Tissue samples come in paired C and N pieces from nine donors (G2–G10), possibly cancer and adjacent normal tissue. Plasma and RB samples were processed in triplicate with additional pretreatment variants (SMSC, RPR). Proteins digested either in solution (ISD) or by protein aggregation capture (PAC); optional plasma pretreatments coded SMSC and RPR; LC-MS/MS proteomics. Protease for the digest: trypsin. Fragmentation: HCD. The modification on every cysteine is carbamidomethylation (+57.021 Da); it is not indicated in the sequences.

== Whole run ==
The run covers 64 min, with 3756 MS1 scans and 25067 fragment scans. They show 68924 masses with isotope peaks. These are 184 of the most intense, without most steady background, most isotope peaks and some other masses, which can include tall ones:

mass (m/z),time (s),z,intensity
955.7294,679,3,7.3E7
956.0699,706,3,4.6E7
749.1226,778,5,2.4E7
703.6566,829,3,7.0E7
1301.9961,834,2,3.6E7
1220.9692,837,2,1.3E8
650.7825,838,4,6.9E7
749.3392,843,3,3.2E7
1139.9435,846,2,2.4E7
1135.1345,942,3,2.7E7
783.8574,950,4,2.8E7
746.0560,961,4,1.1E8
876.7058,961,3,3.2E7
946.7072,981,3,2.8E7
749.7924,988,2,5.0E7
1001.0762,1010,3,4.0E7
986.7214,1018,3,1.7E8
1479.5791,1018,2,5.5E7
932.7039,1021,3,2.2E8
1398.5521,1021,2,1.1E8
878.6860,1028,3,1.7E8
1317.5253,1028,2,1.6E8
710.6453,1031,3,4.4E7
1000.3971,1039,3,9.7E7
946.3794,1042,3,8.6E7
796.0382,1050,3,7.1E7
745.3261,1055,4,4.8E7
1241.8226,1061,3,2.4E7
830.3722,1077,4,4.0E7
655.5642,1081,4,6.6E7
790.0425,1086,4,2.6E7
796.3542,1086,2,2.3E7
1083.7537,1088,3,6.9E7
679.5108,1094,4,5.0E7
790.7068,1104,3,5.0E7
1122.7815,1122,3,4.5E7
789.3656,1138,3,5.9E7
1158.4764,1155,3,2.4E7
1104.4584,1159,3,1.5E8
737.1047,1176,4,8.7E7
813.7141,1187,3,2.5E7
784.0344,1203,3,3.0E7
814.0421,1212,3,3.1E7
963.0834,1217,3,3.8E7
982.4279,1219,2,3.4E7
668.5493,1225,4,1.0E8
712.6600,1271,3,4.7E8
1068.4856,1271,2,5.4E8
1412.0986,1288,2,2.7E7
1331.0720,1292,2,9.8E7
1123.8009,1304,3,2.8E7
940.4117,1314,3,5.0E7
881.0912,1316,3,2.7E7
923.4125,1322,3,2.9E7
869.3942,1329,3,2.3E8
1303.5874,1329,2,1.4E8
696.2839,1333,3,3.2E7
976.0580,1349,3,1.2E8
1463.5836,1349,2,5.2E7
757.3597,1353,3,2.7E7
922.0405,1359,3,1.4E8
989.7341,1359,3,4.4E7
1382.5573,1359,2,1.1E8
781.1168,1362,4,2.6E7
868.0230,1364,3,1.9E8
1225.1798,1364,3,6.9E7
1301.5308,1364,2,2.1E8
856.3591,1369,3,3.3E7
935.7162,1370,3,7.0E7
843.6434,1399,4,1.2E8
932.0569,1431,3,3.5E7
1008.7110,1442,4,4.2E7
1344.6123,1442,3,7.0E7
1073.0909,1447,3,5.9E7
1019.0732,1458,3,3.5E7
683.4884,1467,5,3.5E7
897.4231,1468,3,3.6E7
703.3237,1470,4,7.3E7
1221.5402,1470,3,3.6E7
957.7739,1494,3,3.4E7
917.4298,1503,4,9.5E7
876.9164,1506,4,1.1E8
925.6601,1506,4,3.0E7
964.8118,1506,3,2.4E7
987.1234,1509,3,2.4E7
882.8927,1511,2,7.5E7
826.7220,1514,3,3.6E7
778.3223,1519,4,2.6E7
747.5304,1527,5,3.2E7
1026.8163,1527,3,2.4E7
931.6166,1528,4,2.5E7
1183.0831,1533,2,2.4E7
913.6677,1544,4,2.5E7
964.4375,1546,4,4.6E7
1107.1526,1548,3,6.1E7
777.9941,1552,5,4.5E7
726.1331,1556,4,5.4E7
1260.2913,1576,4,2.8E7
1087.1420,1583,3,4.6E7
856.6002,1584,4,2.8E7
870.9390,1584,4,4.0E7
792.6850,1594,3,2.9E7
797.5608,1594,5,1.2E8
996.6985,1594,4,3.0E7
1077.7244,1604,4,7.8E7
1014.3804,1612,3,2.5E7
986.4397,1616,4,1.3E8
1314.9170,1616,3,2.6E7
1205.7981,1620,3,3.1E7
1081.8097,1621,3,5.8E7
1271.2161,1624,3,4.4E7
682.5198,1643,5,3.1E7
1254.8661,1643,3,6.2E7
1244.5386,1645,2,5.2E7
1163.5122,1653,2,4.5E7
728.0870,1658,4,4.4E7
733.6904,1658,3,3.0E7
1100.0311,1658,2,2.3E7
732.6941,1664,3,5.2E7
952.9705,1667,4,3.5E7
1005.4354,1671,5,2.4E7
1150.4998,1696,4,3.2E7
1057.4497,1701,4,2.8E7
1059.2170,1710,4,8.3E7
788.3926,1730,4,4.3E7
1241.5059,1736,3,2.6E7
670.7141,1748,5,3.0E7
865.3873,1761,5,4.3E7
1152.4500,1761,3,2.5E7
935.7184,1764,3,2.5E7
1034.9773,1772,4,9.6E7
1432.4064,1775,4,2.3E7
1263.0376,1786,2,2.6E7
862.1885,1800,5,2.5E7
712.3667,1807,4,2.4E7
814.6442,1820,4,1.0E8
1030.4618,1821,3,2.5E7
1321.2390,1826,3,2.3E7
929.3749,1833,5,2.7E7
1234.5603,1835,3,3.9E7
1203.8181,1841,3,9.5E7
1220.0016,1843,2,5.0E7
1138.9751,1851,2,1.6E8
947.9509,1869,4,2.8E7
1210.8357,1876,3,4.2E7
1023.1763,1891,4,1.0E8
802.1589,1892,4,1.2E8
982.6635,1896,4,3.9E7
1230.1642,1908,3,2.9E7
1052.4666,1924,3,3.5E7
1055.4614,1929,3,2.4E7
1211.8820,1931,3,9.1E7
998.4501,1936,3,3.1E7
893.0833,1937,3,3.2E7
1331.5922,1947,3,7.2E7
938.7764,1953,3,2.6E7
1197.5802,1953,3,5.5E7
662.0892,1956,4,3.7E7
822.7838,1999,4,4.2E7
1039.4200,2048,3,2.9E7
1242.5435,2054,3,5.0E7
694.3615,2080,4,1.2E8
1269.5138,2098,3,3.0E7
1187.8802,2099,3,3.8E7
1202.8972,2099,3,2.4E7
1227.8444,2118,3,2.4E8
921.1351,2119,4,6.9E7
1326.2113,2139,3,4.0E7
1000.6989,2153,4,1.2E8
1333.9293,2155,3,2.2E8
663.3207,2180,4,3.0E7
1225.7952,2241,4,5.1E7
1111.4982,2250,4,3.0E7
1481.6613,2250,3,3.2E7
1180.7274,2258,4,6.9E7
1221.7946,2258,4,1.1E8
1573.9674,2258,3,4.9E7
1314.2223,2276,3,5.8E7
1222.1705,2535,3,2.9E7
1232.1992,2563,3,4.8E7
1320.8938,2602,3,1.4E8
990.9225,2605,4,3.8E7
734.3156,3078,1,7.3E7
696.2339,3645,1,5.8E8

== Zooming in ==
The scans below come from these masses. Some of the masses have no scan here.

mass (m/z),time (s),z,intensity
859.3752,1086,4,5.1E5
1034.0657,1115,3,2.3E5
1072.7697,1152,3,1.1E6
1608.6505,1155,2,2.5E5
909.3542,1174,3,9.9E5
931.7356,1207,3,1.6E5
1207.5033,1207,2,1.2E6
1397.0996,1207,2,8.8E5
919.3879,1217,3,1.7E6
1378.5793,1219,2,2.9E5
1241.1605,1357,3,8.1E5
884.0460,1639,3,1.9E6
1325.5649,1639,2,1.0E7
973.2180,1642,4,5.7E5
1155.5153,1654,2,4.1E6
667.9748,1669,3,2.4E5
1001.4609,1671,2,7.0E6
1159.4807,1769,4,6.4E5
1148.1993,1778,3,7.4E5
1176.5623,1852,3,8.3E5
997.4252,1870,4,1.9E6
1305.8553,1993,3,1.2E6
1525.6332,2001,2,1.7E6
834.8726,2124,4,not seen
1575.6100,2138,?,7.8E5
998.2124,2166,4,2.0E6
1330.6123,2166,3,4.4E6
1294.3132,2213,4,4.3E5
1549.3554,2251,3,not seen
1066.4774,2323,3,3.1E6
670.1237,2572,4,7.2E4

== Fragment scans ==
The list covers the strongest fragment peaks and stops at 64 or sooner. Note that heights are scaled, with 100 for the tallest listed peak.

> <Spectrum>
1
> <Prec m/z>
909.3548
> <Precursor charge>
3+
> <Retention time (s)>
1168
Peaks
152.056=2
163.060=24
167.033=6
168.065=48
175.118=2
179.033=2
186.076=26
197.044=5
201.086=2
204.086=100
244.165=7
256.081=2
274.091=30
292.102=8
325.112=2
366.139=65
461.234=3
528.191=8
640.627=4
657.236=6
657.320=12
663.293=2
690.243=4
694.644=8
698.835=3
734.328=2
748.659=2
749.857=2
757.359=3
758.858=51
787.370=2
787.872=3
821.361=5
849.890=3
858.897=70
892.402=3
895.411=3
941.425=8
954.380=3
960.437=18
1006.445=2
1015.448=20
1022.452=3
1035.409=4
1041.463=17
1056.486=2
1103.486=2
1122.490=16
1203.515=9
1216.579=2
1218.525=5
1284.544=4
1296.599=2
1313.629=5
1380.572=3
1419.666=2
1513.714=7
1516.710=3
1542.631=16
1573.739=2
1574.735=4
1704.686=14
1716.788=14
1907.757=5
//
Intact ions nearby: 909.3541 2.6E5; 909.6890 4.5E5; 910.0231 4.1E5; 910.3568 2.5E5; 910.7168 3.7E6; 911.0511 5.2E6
Assigned peaks: no assignments
ID: no peptide assigned

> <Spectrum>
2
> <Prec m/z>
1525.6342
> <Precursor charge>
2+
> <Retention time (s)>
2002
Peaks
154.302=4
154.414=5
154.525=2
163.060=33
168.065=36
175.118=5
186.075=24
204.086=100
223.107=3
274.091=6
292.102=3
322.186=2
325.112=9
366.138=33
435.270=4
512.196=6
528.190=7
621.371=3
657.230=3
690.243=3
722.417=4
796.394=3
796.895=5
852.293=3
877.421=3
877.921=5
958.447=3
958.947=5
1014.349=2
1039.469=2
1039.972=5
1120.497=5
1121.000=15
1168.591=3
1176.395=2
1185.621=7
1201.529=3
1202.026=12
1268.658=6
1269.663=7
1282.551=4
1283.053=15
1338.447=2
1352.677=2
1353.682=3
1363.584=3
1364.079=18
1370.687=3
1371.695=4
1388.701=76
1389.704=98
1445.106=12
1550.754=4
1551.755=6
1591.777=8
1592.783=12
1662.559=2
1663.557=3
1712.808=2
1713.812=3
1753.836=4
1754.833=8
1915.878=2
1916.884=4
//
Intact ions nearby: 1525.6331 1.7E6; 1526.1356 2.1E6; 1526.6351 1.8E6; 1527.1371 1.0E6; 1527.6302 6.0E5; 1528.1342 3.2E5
Assigned peaks:
175.118,y1
322.186,y2
435.270,y3
621.371,y5
722.417,y6
223.107,a2
168.065,HexNAc-2H2O
186.075,HexNAc-H2O
204.086,HexNAc
366.138,HexHexNAc
528.190,Hex2HexNAc
796.394,Y2++
877.421,Y3++
958.447,Y4++
1039.469,Y5++
1185.621,Y0
1388.701,Y1
1591.777,Y2
1753.836,Y3
1915.878,Y4
877.921,Y3++ iso1
958.947,Y4++ iso1
1039.972,Y5++ iso1
1389.704,Y1 iso1
1592.783,Y2 iso1
1754.833,Y3 iso1
ID: SYNVTSVLFR plus an N-glycan near 1865 Da; its composition is open, 0.90

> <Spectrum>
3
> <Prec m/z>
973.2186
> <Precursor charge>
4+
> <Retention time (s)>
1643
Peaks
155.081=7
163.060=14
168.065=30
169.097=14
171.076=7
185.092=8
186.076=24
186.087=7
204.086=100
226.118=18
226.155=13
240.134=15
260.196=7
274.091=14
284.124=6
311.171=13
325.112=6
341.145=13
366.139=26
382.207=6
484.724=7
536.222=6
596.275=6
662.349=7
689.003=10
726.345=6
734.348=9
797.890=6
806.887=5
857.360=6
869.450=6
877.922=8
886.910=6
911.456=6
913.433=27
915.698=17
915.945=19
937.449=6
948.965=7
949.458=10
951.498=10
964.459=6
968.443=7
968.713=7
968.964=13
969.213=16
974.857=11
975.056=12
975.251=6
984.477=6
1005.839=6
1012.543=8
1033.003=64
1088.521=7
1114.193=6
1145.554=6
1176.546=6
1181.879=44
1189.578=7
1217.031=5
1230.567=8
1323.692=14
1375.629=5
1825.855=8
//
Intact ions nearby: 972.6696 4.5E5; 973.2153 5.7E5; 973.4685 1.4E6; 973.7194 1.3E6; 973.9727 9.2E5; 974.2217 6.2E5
Assigned peaks:
260.196,y2
1012.543,y9
1323.692,y12
662.349,y12++
806.887,y14++
877.922,y16++
948.965,y18++
984.477,y19++
689.003,y20+++
1189.578,y23++
1005.839,y29+++
1825.855,b18
913.433,b18++
1033.003,b21++
797.890,y14-H2O++
1088.521,y21-NH3++
857.360,b9-H2O
968.713,precursor-H2O++++
968.964,precursor-NH3++++
240.134,int(PAA)
311.171,int(PAAA)
341.145,int(PQN(+0.98))
382.207,int(PAAAA)
949.458,y18++ iso1
969.213,precursor-NH3++++ iso1
ID: GSSPQN(+0.98)TTTPKPSVEGQQPAAAAACEPVDHAQSESILK, 0.65 or GSSPQ(+0.98)NTTTPKPSVEGQQPAAAAACEPVDHAQSESILK, 0.10
Same sequence; the site is what is uncertain.

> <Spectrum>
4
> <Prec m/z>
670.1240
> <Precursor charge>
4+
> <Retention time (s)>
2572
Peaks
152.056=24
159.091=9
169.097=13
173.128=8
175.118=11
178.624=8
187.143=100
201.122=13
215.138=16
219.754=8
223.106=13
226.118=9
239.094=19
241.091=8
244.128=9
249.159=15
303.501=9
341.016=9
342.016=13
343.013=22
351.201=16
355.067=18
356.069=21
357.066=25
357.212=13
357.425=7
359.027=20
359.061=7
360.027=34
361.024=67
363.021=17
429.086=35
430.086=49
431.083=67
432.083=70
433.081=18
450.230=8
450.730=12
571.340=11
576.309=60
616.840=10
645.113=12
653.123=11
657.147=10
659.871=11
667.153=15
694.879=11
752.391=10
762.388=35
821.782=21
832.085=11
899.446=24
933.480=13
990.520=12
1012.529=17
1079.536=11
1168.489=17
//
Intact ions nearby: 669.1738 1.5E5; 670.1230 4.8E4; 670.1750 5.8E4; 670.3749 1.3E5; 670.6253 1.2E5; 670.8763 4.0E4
Assigned peaks:
351.201,y3
576.309,y5
762.388,y6
899.446,y7
450.230,y7++
1012.529,y8
933.480,y15++
821.782,y20+++
215.138,b2
571.340,b5
187.143,a2
357.212,int(LKD)
159.091,W immonium
ID: TLKDLKLSYLDVYLIHWPQGFK, 0.90

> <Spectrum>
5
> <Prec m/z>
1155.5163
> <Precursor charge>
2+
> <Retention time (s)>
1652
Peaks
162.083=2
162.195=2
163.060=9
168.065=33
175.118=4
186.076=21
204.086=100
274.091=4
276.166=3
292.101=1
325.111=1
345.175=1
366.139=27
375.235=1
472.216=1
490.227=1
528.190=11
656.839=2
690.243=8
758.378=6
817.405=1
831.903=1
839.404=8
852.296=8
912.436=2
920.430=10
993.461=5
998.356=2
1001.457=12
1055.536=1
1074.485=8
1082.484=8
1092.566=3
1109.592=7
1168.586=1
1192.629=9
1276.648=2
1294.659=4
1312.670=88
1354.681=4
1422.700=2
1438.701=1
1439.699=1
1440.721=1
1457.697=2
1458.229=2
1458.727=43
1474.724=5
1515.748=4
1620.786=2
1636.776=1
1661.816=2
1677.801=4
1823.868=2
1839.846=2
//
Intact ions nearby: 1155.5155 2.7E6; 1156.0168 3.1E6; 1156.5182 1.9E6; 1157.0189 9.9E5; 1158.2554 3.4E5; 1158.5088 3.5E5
Assigned peaks:
175.118,y1
276.166,y2
375.235,y3
345.175,b4
490.227,b5-H2O
817.405,b8-NH3
168.065,HexNAc-2H2O
186.076,HexNAc-H2O
204.086,HexNAc
366.139,HexHexNAc
528.190,Hex2HexNAc
656.839,Y1++
758.378,Y2++
839.404,Y3++
920.430,Y4++
1001.457,Y5++
1109.592,Y0
1312.670,Y1
1458.727,Y1+Fuc
1515.748,Y2
1661.816,Y2+Fuc
1677.801,Y3
1839.846,Y4
ID: GSLSYLNVTR, glycosylated (about 1200 Da of glycan, composition uncertain), 0.90

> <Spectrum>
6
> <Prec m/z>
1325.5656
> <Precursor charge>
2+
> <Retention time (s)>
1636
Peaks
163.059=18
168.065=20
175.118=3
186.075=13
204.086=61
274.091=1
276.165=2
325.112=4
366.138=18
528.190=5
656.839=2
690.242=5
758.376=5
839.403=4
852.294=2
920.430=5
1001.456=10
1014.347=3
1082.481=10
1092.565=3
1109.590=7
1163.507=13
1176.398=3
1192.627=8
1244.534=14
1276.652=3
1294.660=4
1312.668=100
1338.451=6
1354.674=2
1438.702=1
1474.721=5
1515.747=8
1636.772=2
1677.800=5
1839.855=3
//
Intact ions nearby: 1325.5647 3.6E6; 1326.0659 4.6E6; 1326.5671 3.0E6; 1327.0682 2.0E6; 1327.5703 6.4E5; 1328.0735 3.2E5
Assigned peaks:
175.118,y1
276.165,y2
168.065,HexNAc-2H2O
186.075,HexNAc-H2O
204.086,HexNAc
366.138,HexHexNAc
528.190,Hex2HexNAc
656.839,Y1++
758.376,Y2++
839.403,Y3++
920.430,Y4++
1001.456,Y5++
1109.590,Y0
1312.668,Y1
1515.747,Y2
1677.800,Y3
1839.855,Y4
ID: GSLSYLN(+1540.53)VTR, 0.90

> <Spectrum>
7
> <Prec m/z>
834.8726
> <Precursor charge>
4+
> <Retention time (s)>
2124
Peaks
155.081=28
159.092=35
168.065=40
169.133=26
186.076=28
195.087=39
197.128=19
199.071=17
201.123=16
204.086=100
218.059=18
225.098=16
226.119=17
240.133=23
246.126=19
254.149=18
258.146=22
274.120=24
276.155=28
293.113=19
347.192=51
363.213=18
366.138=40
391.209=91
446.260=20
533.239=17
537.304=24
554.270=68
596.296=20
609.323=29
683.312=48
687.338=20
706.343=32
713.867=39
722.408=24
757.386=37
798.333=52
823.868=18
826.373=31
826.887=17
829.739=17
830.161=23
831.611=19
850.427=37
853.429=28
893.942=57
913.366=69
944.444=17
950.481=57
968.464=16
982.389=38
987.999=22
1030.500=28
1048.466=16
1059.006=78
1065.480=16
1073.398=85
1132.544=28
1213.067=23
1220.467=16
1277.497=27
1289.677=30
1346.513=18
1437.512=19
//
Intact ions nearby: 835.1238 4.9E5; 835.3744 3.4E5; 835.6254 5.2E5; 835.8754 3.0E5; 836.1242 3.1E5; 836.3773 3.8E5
Assigned peaks:
276.155,y2
347.192,y3
446.260,y4
609.323,y5
722.408,y6
537.304,y9++
1289.677,y11
713.867,y12++
757.386,y13++
850.427,y14++
893.942,y15++
596.296,y15+++
950.481,y16++
1030.500,y17++
687.338,y17+++
1059.006,y18++
706.343,y18+++
1132.544,y19++
195.087,b2
391.209,b4
554.270,b5
683.312,b6
798.333,b7
913.366,b8
1073.398,b9
1220.467,b10
1277.497,b11
1437.512,b12
258.146,y2-H2O
363.213,a4
155.081,int(GP)
169.133,int(PV-CO)
197.128,int(PV)
201.123,int(LS)
218.059,int(GC)
225.098,int(SH)
246.126,int(CL-CO)
254.149,int(GPV)
274.120,int(CL)
293.113,int(YE)
159.092,W immonium
ID: HGPVYEDDCFGCLSWSHSETHLLYVAEK, 0.99

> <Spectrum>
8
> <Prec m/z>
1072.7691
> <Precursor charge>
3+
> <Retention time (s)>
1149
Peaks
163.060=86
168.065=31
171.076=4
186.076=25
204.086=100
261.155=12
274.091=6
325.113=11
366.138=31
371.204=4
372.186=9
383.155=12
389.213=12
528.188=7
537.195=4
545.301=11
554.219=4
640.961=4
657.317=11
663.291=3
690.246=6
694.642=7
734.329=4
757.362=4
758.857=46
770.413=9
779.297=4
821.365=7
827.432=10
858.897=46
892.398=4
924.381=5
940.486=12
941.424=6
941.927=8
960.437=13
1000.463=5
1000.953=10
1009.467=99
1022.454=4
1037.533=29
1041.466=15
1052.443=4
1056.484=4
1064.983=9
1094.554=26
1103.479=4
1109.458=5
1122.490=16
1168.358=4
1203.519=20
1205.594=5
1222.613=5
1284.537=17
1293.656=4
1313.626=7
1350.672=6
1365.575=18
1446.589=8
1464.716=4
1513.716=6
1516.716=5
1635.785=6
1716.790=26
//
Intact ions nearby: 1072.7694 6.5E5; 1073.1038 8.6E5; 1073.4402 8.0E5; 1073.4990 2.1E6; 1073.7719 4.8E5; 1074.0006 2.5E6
Assigned peaks:
663.291,y6
734.329,y7
821.365,y8
892.398,y9
1313.626,y13
657.317,y13++
168.065,HexNAc-2H2O
186.076,HexNAc-H2O
204.086,HexNAc
366.138,HexHexNAc
528.188,Hex2HexNAc
694.642,Y3+++
757.362,Y0++
858.897,Y1++
960.437,Y2++
1041.466,Y3++
1122.490,Y4++
1203.519,Y5++
1513.716,Y0
1716.790,Y1
ID: AEPPLN(+1702.58)ASASDQGEK, 0.90

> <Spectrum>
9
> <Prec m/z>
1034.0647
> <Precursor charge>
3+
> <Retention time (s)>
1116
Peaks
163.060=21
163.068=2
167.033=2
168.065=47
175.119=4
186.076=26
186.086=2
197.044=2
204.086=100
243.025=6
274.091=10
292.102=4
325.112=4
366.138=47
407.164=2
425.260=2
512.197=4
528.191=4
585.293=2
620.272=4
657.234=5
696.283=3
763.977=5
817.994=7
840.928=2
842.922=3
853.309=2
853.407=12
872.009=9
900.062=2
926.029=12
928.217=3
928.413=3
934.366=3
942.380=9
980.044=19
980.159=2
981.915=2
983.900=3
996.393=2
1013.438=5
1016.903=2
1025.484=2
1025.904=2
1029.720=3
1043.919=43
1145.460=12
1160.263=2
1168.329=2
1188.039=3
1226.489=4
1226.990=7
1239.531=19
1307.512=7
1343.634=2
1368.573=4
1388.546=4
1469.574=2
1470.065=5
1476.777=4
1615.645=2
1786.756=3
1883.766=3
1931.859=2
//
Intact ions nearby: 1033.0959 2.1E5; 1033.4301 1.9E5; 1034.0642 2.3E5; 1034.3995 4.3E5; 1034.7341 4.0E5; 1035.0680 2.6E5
Assigned peaks:
175.119,y1
425.260,y3
585.293,y4
853.407,y7
1013.438,y8
1239.531,y10
620.272,y10++
1368.573,y11
1615.645,y13
853.309,b8-H2O
168.065,HexNAc-2H2O
186.076,HexNAc-H2O
204.086,HexNAc
366.138,HexHexNAc
528.191,Hex2HexNAc
696.283,Y1+++
763.977,Y2+++
817.994,Y3+++
872.009,Y4+++
926.029,Y5+++
942.380,Y0++
1043.919,Y1++
1145.460,Y2++
1226.489,Y3++
1307.512,Y4++
1388.546,Y5++
1883.766,Y0
1226.990,Y3++ iso1
ID: GPNCSEPECPGNCHLR, glycosylated (about 1216 Da of glycan, composition uncertain), 0.90

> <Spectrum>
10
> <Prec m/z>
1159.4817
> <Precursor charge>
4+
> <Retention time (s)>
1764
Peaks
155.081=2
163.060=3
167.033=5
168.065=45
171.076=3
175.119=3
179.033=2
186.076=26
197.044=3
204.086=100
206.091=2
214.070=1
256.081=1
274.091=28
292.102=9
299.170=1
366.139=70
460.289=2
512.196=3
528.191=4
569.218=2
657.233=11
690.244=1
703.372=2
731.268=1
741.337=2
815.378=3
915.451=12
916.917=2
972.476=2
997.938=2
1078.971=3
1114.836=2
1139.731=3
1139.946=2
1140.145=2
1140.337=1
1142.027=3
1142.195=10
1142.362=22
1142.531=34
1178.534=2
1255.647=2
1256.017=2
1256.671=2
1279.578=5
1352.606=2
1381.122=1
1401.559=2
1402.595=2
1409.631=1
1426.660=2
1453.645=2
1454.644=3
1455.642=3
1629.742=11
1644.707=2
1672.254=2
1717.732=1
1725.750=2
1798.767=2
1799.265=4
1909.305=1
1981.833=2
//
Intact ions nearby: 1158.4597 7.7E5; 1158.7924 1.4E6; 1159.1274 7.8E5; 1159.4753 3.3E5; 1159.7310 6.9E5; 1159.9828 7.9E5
Assigned peaks:
175.119,y1
460.289,y4
703.372,y6
915.451,y8
168.065,HexNAc-2H2O
186.076,HexNAc-H2O
204.086,HexNAc
366.139,HexHexNAc
512.196,HexHexNAcFuc
528.191,Hex2HexNAc
1279.578,Y1++
1352.606,Y1+Fuc++
1381.122,Y2++
ID: GLTFQQNASSM(+15.99)CVPDQDTAIR carrying about 2280 Da of N-glycan of unsettled composition, 0.90

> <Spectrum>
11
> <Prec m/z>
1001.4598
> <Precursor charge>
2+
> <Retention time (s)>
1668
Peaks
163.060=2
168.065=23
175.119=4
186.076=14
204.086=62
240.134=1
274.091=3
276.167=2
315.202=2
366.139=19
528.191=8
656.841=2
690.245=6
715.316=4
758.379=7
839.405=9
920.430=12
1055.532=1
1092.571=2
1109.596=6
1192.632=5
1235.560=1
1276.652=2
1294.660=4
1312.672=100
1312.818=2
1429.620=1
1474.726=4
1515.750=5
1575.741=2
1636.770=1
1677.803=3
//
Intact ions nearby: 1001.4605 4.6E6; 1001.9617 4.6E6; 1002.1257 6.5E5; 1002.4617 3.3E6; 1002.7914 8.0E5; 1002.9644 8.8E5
Assigned peaks:
175.119,y1
276.167,y2
240.134,b3-H2O
168.065,HexNAc-2H2O
186.076,HexNAc-H2O
204.086,HexNAc
366.139,HexHexNAc
528.191,Hex2HexNAc
656.841,Y1++
758.379,Y2++
839.405,Y3++
920.430,Y4++
1109.596,Y0
1312.672,Y1
1515.750,Y2
1677.803,Y3
ID: GSLSYLN(+892.32)VTR, 0.90

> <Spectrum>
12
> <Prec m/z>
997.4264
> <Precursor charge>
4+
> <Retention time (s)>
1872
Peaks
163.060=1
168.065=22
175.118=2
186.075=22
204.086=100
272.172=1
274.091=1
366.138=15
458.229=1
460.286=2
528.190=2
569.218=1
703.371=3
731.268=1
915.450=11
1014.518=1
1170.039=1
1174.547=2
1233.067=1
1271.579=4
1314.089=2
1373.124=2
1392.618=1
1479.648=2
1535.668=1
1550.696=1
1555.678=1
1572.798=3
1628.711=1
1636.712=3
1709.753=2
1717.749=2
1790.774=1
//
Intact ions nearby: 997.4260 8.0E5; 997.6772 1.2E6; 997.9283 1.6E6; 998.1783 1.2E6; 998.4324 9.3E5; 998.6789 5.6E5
Assigned peaks:
175.118,y1
460.286,y4
703.371,y6
915.450,y8
458.229,y8++
1014.518,y9
1174.547,y10
1392.618,y12
1479.648,y13
1550.696,y14
1636.712,b15
168.065,HexNAc-2H2O
186.075,HexNAc-H2O
204.086,HexNAc
366.138,HexHexNAc
528.190,Hex2HexNAc
1170.039,Y0++
1271.579,Y1++
1373.124,Y2++
ID: GLTFQQNASSMCVPDQDTAIR plus an N-glycan near 1648 Da; its composition is open, 0.90

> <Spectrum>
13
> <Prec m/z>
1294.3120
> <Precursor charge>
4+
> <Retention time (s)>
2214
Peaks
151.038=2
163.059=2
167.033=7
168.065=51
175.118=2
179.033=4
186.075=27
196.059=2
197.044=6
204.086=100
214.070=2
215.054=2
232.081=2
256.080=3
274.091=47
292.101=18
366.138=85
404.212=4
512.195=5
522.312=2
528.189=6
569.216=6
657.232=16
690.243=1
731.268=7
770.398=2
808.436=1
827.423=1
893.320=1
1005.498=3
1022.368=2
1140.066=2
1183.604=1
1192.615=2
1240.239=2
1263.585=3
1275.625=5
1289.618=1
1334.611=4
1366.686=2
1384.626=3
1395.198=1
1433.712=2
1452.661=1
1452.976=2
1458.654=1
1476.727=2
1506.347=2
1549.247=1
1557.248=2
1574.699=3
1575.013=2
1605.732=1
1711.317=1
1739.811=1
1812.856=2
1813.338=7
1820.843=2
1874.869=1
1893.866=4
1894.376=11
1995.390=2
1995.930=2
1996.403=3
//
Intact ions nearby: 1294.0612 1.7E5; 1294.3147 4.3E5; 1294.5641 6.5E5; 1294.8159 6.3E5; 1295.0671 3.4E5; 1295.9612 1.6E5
Assigned peaks: no assignments
ID: unidentified

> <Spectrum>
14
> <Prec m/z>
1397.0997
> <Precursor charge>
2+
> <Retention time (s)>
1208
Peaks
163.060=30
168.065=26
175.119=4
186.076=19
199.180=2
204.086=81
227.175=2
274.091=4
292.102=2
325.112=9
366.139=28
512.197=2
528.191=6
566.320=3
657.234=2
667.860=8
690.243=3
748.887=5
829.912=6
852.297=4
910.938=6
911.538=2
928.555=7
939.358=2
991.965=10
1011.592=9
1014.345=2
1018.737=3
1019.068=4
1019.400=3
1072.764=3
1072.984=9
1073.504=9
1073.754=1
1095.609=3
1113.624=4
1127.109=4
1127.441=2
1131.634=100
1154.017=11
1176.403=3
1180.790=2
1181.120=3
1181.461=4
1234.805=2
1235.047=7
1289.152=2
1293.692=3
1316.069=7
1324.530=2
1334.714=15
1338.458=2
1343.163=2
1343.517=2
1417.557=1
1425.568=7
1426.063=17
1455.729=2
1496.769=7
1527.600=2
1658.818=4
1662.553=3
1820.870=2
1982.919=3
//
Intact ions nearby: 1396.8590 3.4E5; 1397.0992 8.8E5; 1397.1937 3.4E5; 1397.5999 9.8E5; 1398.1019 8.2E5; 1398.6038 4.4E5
Assigned peaks:
175.119,y1
227.175,b2
199.180,a2
168.065,HexNAc-2H2O
186.076,HexNAc-H2O
204.086,HexNAc
366.139,HexHexNAc
528.191,Hex2HexNAc
566.320,Y1++
667.860,Y2++
748.887,Y3++
829.912,Y4++
910.938,Y5++
928.555,Y0
1131.634,Y1
1334.714,Y2
1496.769,Y3
1658.818,Y4
1820.870,Y5
ID: IILNQTAR, glycosylated (about 1865 Da of glycan, composition uncertain), 0.90

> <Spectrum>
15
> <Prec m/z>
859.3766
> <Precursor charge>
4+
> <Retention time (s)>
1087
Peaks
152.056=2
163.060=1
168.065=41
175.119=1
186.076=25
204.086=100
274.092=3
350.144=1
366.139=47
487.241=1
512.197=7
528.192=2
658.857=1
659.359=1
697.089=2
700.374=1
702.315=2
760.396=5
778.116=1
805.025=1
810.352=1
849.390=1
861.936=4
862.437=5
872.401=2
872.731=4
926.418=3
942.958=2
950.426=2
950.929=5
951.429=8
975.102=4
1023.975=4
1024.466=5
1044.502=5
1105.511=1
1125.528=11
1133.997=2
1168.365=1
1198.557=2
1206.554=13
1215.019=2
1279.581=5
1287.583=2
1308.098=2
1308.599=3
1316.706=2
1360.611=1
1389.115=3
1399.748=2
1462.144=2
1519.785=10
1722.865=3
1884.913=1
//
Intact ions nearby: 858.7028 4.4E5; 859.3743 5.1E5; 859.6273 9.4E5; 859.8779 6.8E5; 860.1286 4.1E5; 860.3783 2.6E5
Assigned peaks: no assignments
ID: unassigned

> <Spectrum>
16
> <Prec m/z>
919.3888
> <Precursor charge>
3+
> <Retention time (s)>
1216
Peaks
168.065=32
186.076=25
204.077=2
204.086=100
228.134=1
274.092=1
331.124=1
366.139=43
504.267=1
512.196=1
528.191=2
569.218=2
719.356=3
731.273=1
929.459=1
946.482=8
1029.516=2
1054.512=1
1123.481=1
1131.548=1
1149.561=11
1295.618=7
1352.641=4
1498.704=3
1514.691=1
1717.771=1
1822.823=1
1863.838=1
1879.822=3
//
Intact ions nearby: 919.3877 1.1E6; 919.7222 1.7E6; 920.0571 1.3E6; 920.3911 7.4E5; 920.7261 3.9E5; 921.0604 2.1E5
Assigned peaks:
504.267,y4
719.356,y6
228.134,b2
168.065,HexNAc-2H2O
186.076,HexNAc-H2O
204.086,HexNAc
366.139,HexHexNAc
512.196,HexHexNAcFuc
528.191,Hex2HexNAc
946.482,Y0
1149.561,Y1
1295.618,Y1+Fuc
1352.641,Y2
1498.704,Y2+Fuc
1514.691,Y3
331.124,int(SQD)
ID: N(+1809.67)ISQDLEK, 0.90

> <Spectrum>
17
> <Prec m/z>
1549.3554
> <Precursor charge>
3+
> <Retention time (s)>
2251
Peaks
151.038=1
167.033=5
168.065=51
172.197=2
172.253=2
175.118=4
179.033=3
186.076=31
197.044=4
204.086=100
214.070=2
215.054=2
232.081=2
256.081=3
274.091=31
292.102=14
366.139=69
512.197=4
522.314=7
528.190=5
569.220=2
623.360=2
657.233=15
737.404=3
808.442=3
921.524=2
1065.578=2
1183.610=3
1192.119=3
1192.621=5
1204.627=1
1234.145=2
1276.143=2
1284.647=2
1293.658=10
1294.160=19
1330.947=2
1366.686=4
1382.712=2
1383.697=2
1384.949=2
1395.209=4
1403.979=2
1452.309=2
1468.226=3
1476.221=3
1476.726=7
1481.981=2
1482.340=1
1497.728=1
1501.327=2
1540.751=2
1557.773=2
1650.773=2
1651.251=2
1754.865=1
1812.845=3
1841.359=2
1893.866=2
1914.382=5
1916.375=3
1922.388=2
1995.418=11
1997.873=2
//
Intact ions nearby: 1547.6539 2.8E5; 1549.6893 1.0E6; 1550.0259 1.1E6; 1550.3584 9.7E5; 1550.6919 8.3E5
Assigned peaks:
175.118,y1
522.314,y4
623.360,y5
737.404,y6
808.442,y7
921.524,y8
1065.578,y10
1204.627,b12
168.065,HexNAc-2H2O
186.076,HexNAc-H2O
204.086,HexNAc
274.091,NeuAc-H2O
292.102,NeuAc
366.139,HexHexNAc
512.197,HexHexNAcFuc
528.190,Hex2HexNAc
657.233,HexHexNAcNeuAc
1192.119,Y0++
1293.658,Y1++
1366.686,Y1+Fuc++
1395.209,Y2++
1468.226,Y2+Fuc++
1476.221,Y3++
1192.621,Y0++ iso1
1294.160,Y1++ iso1
1476.726,Y3++ iso1
ID: LGLSFNSISAVDN(+2262.81)GSLANTPHLR, 0.90

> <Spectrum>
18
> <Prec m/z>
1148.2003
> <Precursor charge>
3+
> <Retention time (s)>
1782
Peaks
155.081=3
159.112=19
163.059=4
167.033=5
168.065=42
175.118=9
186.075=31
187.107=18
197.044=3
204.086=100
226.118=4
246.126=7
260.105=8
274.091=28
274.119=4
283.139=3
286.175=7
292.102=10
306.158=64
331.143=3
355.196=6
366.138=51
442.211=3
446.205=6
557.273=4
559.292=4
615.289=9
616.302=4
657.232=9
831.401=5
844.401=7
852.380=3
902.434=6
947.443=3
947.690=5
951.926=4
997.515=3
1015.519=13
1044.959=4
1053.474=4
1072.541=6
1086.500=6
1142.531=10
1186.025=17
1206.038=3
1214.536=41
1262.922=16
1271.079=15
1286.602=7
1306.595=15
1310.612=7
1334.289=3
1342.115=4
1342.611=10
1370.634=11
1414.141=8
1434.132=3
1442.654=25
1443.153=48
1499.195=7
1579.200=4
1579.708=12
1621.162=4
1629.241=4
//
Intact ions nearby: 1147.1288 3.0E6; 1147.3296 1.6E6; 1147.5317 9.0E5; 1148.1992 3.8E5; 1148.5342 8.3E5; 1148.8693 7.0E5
Assigned peaks:
175.118,y1
306.158,y2
615.289,y5
557.273,y10++
852.380,y16++
951.926,y19++
1044.959,y21++
1186.025,y24++
1214.536,y25++
1271.079,y26++
1306.595,y27++
1342.115,y28++
1370.634,y29++
1414.141,y30++
1442.654,y31++
1499.195,y32++
1579.200,y33++
187.107,b2
286.175,b3
446.205,b4
559.292,b5
831.401,b9
902.434,b10
1015.519,b11
1072.541,b12
1434.132,y31-NH3++
997.515,b11-H2O
159.112,a2
1142.531,precursor-NH3+++
155.081,int(GP)
246.126,int(CL-CO)
260.105,int(VC)
274.119,int(CL)
283.139,int(PGQ)
331.143,int(CLG)
1342.611,y28++ iso1
1443.153,y31++ iso1
1579.708,y33++ iso1
ID: SVVCLGSGAALGPGQGEAGAGTGQSCPTGSRPPDMR, 0.99

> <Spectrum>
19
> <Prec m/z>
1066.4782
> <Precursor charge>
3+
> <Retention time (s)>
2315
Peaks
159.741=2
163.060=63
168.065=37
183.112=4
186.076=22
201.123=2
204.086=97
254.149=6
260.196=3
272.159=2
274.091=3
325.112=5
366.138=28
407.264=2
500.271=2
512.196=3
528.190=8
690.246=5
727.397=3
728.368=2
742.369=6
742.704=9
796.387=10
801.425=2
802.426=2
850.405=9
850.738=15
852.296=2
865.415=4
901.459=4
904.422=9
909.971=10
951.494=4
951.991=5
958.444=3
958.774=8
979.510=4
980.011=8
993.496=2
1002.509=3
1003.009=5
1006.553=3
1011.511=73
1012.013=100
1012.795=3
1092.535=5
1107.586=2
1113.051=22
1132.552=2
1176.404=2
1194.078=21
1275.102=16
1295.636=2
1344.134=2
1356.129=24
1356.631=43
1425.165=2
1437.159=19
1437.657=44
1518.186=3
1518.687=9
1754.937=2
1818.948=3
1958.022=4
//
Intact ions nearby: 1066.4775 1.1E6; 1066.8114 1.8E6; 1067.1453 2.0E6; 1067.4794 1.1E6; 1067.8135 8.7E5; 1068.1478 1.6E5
Assigned peaks:
260.196,y2
407.264,y3
728.368,y6
865.415,y7
1092.535,y9
201.123,b2
272.159,b3
500.271,b5
727.397,b7
801.425,y7-CH4SO
183.112,b2-H2O
254.149,b3-H2O
168.065,HexNAc-2H2O
186.076,HexNAc-H2O
204.086,HexNAc
366.138,HexHexNAc
528.190,Hex2HexNAc
742.369,Y2+++
796.387,Y3+++
850.405,Y4+++
904.422,Y5+++
909.971,Y0++
1011.511,Y1++
1113.051,Y2++
1194.078,Y3++
1275.102,Y4++
1356.129,Y5++
1818.948,Y0
742.704,Y2+++ iso1
802.426,y7-CH4SO iso1
850.738,Y4+++ iso1
1012.013,Y1++ iso1
1356.631,Y5++ iso1
ID: LSALDNLLNHSSM(+15.99)FLK carrying about 1378 Da of N-glycan of unsettled composition, 0.90

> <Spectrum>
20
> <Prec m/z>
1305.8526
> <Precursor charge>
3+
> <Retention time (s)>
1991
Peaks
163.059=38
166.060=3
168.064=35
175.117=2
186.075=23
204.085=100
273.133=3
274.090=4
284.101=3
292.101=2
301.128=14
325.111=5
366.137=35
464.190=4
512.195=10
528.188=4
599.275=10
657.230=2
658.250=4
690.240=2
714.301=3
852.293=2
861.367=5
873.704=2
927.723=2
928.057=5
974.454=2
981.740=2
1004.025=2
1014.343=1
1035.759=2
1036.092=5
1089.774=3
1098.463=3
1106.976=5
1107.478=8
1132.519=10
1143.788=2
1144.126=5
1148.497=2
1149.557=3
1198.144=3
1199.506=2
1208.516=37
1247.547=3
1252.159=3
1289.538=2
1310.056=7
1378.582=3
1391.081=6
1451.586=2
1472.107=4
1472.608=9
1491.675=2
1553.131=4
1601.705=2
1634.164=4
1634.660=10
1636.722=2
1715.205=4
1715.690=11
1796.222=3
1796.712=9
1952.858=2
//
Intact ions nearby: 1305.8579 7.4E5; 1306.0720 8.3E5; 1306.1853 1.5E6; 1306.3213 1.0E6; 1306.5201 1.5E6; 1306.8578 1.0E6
Assigned peaks:
175.117,y1
599.275,y5
714.301,y6
861.367,y7
974.454,y8
1132.519,y10
1247.547,y11
1378.582,y12
1491.675,y13
301.128,b2
464.190,b3
273.133,a2
168.064,HexNAc-2H2O
186.075,HexNAc-H2O
204.085,HexNAc
366.137,HexHexNAc
528.188,Hex2HexNAc
873.704,Y2+++
927.723,Y3+++
981.740,Y4+++
1035.759,Y5+++
1106.976,Y0++
1208.516,Y1++
1310.056,Y2++
1391.081,Y3++
1472.107,Y4++
1553.131,Y5++
928.057,Y3+++ iso1
1036.092,Y5+++ iso1
1107.478,Y0++ iso1
1472.608,Y4++ iso1
ID: YHYNGSLMDGTLFDSSYSR with an N-glycan of about 1703 Da, composition not settled, 0.90

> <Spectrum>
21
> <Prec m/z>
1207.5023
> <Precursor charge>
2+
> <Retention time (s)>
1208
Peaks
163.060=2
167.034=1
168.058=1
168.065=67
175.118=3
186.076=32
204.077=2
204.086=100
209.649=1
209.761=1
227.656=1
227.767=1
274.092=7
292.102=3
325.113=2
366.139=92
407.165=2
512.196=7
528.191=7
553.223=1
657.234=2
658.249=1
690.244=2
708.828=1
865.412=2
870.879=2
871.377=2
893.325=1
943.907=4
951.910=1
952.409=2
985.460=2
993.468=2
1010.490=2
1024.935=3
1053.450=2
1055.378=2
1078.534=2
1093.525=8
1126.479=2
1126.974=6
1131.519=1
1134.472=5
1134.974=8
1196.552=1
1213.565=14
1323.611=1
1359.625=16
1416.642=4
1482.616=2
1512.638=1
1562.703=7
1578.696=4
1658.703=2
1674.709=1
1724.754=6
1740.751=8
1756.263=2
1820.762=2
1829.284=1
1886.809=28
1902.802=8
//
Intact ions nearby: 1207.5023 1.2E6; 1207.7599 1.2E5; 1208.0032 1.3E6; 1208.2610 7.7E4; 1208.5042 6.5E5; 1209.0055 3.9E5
Assigned peaks: no assignments
ID: unassigned

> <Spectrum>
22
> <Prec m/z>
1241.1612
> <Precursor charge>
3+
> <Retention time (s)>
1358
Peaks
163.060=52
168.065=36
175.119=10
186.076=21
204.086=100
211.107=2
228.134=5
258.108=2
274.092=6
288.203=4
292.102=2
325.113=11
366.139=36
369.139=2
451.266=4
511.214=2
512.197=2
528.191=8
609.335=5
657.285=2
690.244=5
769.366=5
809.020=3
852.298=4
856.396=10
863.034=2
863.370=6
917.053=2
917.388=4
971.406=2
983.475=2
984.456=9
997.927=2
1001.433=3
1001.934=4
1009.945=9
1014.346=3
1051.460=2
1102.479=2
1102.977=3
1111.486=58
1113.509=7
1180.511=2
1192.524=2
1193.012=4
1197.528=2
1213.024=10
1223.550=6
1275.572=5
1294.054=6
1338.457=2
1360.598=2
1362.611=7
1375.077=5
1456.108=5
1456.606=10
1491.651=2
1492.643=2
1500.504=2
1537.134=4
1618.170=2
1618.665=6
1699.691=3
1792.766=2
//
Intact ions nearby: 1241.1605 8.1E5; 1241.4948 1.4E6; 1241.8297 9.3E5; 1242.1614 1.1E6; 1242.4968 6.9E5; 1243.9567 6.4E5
Assigned peaks:
175.119,y1
288.203,y2
451.266,y3
609.335,y5
769.366,y6
856.396,y7
984.456,y8
1275.572,y10
1362.611,y11
1491.651,y12
228.134,b2
657.285,b6
211.107,b2-NH3
511.214,b5-NH3
168.065,HexNAc-2H2O
186.076,HexNAc-H2O
204.086,HexNAc
366.139,HexHexNAc
528.191,Hex2HexNAc
809.020,Y2+++
863.034,Y3+++
917.053,Y4+++
1009.945,Y0++
1111.486,Y1++
1213.024,Y2++
1294.054,Y3++
1375.077,Y4++
1456.108,Y5++
258.108,int(QE)
863.370,Y3+++ iso1
917.388,Y4+++ iso1
1456.606,Y5++ iso1
1492.643,y12 iso1
ID: VQEGN(+1702.58)ESYQQSCGTYLR, 0.90

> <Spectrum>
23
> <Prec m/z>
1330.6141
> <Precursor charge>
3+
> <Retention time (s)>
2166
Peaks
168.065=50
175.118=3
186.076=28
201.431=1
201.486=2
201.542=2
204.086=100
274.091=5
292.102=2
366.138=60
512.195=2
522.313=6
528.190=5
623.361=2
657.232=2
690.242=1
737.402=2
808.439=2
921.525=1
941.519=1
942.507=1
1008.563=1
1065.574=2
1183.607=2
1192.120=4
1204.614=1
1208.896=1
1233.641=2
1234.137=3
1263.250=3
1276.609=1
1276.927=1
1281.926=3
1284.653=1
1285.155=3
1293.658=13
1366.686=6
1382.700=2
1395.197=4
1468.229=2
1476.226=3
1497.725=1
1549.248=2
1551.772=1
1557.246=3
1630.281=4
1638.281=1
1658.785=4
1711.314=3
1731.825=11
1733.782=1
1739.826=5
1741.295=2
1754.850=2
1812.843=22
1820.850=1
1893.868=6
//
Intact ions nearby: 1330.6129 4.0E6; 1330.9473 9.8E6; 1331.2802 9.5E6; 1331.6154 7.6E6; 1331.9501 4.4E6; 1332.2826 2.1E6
Assigned peaks:
175.118,y1
522.313,y4
623.361,y5
737.402,y6
808.439,y7
921.525,y8
1008.563,y9
1065.574,y10
1551.772,y15
1204.614,b12
168.065,HexNAc-2H2O
186.076,HexNAc-H2O
204.086,HexNAc
366.138,HexHexNAc
512.195,HexHexNAcFuc
528.190,Hex2HexNAc
1192.120,Y0++
1293.658,Y1++
1366.686,Y1+Fuc++
1395.197,Y2++
1468.229,Y2+Fuc++
1476.226,Y3++
1557.246,Y4++
1638.281,Y5++
ID: LGLSFNSISAVDNGSLANTPHLR with an N-glycan of about 1607 Da, composition not settled, 0.90

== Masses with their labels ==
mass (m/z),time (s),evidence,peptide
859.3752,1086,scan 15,unassigned
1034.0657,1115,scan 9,GPNCSEPECPGNCHLR plus an N-glycan near 1216 Da; its composition is open
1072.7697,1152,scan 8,AEPPLN(+1702.58)ASASDQGEK
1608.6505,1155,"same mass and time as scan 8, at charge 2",AEPPLN(+1702.58)ASASDQGEK
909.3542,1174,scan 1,unassigned
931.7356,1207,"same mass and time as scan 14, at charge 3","IILNQTAR, glycosylated (about 1865 Da of glycan, composition uncertain)"
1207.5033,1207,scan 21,unassigned
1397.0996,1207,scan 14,IILNQTAR plus an N-glycan near 1865 Da; its composition is open
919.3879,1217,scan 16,N(+1809.67)ISQDLEK
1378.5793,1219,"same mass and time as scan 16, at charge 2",N(+1809.67)ISQDLEK
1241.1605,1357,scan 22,VQEGN(+1702.58)ESYQQSCGTYLR
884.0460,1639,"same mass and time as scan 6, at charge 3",GSLSYLN(+1540.53)VTR
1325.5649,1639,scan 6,GSLSYLN(+1540.53)VTR
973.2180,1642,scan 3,GSSPQN(+0.98)TTTPKPSVEGQQPAAAAACEPVDHAQSESILK (uncertain)
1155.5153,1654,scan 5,"GSLSYLNVTR with an N-glycan of about 1200 Da, composition not settled"
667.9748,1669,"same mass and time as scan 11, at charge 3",GSLSYLN(+892.32)VTR
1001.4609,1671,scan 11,GSLSYLN(+892.32)VTR
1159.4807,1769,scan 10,"GLTFQQNASSM(+15.99)CVPDQDTAIR, glycosylated (about 2280 Da of glycan, composition uncertain)"
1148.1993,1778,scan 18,SVVCLGSGAALGPGQGEAGAGTGQSCPTGSRPPDMR
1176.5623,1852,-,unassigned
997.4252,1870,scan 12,"GLTFQQNASSMCVPDQDTAIR, glycosylated (about 1648 Da of glycan, composition uncertain)"
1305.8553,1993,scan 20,YHYNGSLMDGTLFDSSYSR carrying about 1703 Da of N-glycan of unsettled composition
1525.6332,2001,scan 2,SYNVTSVLFR plus an N-glycan near 1865 Da; its composition is open
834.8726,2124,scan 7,HGPVYEDDCFGCLSWSHSETHLLYVAEK
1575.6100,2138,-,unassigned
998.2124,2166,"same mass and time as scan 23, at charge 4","LGLSFNSISAVDNGSLANTPHLR with an N-glycan of about 1607 Da, composition not settled"
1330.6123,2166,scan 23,"LGLSFNSISAVDNGSLANTPHLR, glycosylated (about 1607 Da of glycan, composition uncertain)"
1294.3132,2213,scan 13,unassigned
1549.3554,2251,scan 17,LGLSFNSISAVDN(+2262.81)GSLANTPHLR
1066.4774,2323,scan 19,"LSALDNLLNHSSM(+15.99)FLK, glycosylated (about 1378 Da of glycan, composition uncertain)"
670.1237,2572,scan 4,TLKDLKLSYLDVYLIHWPQGFK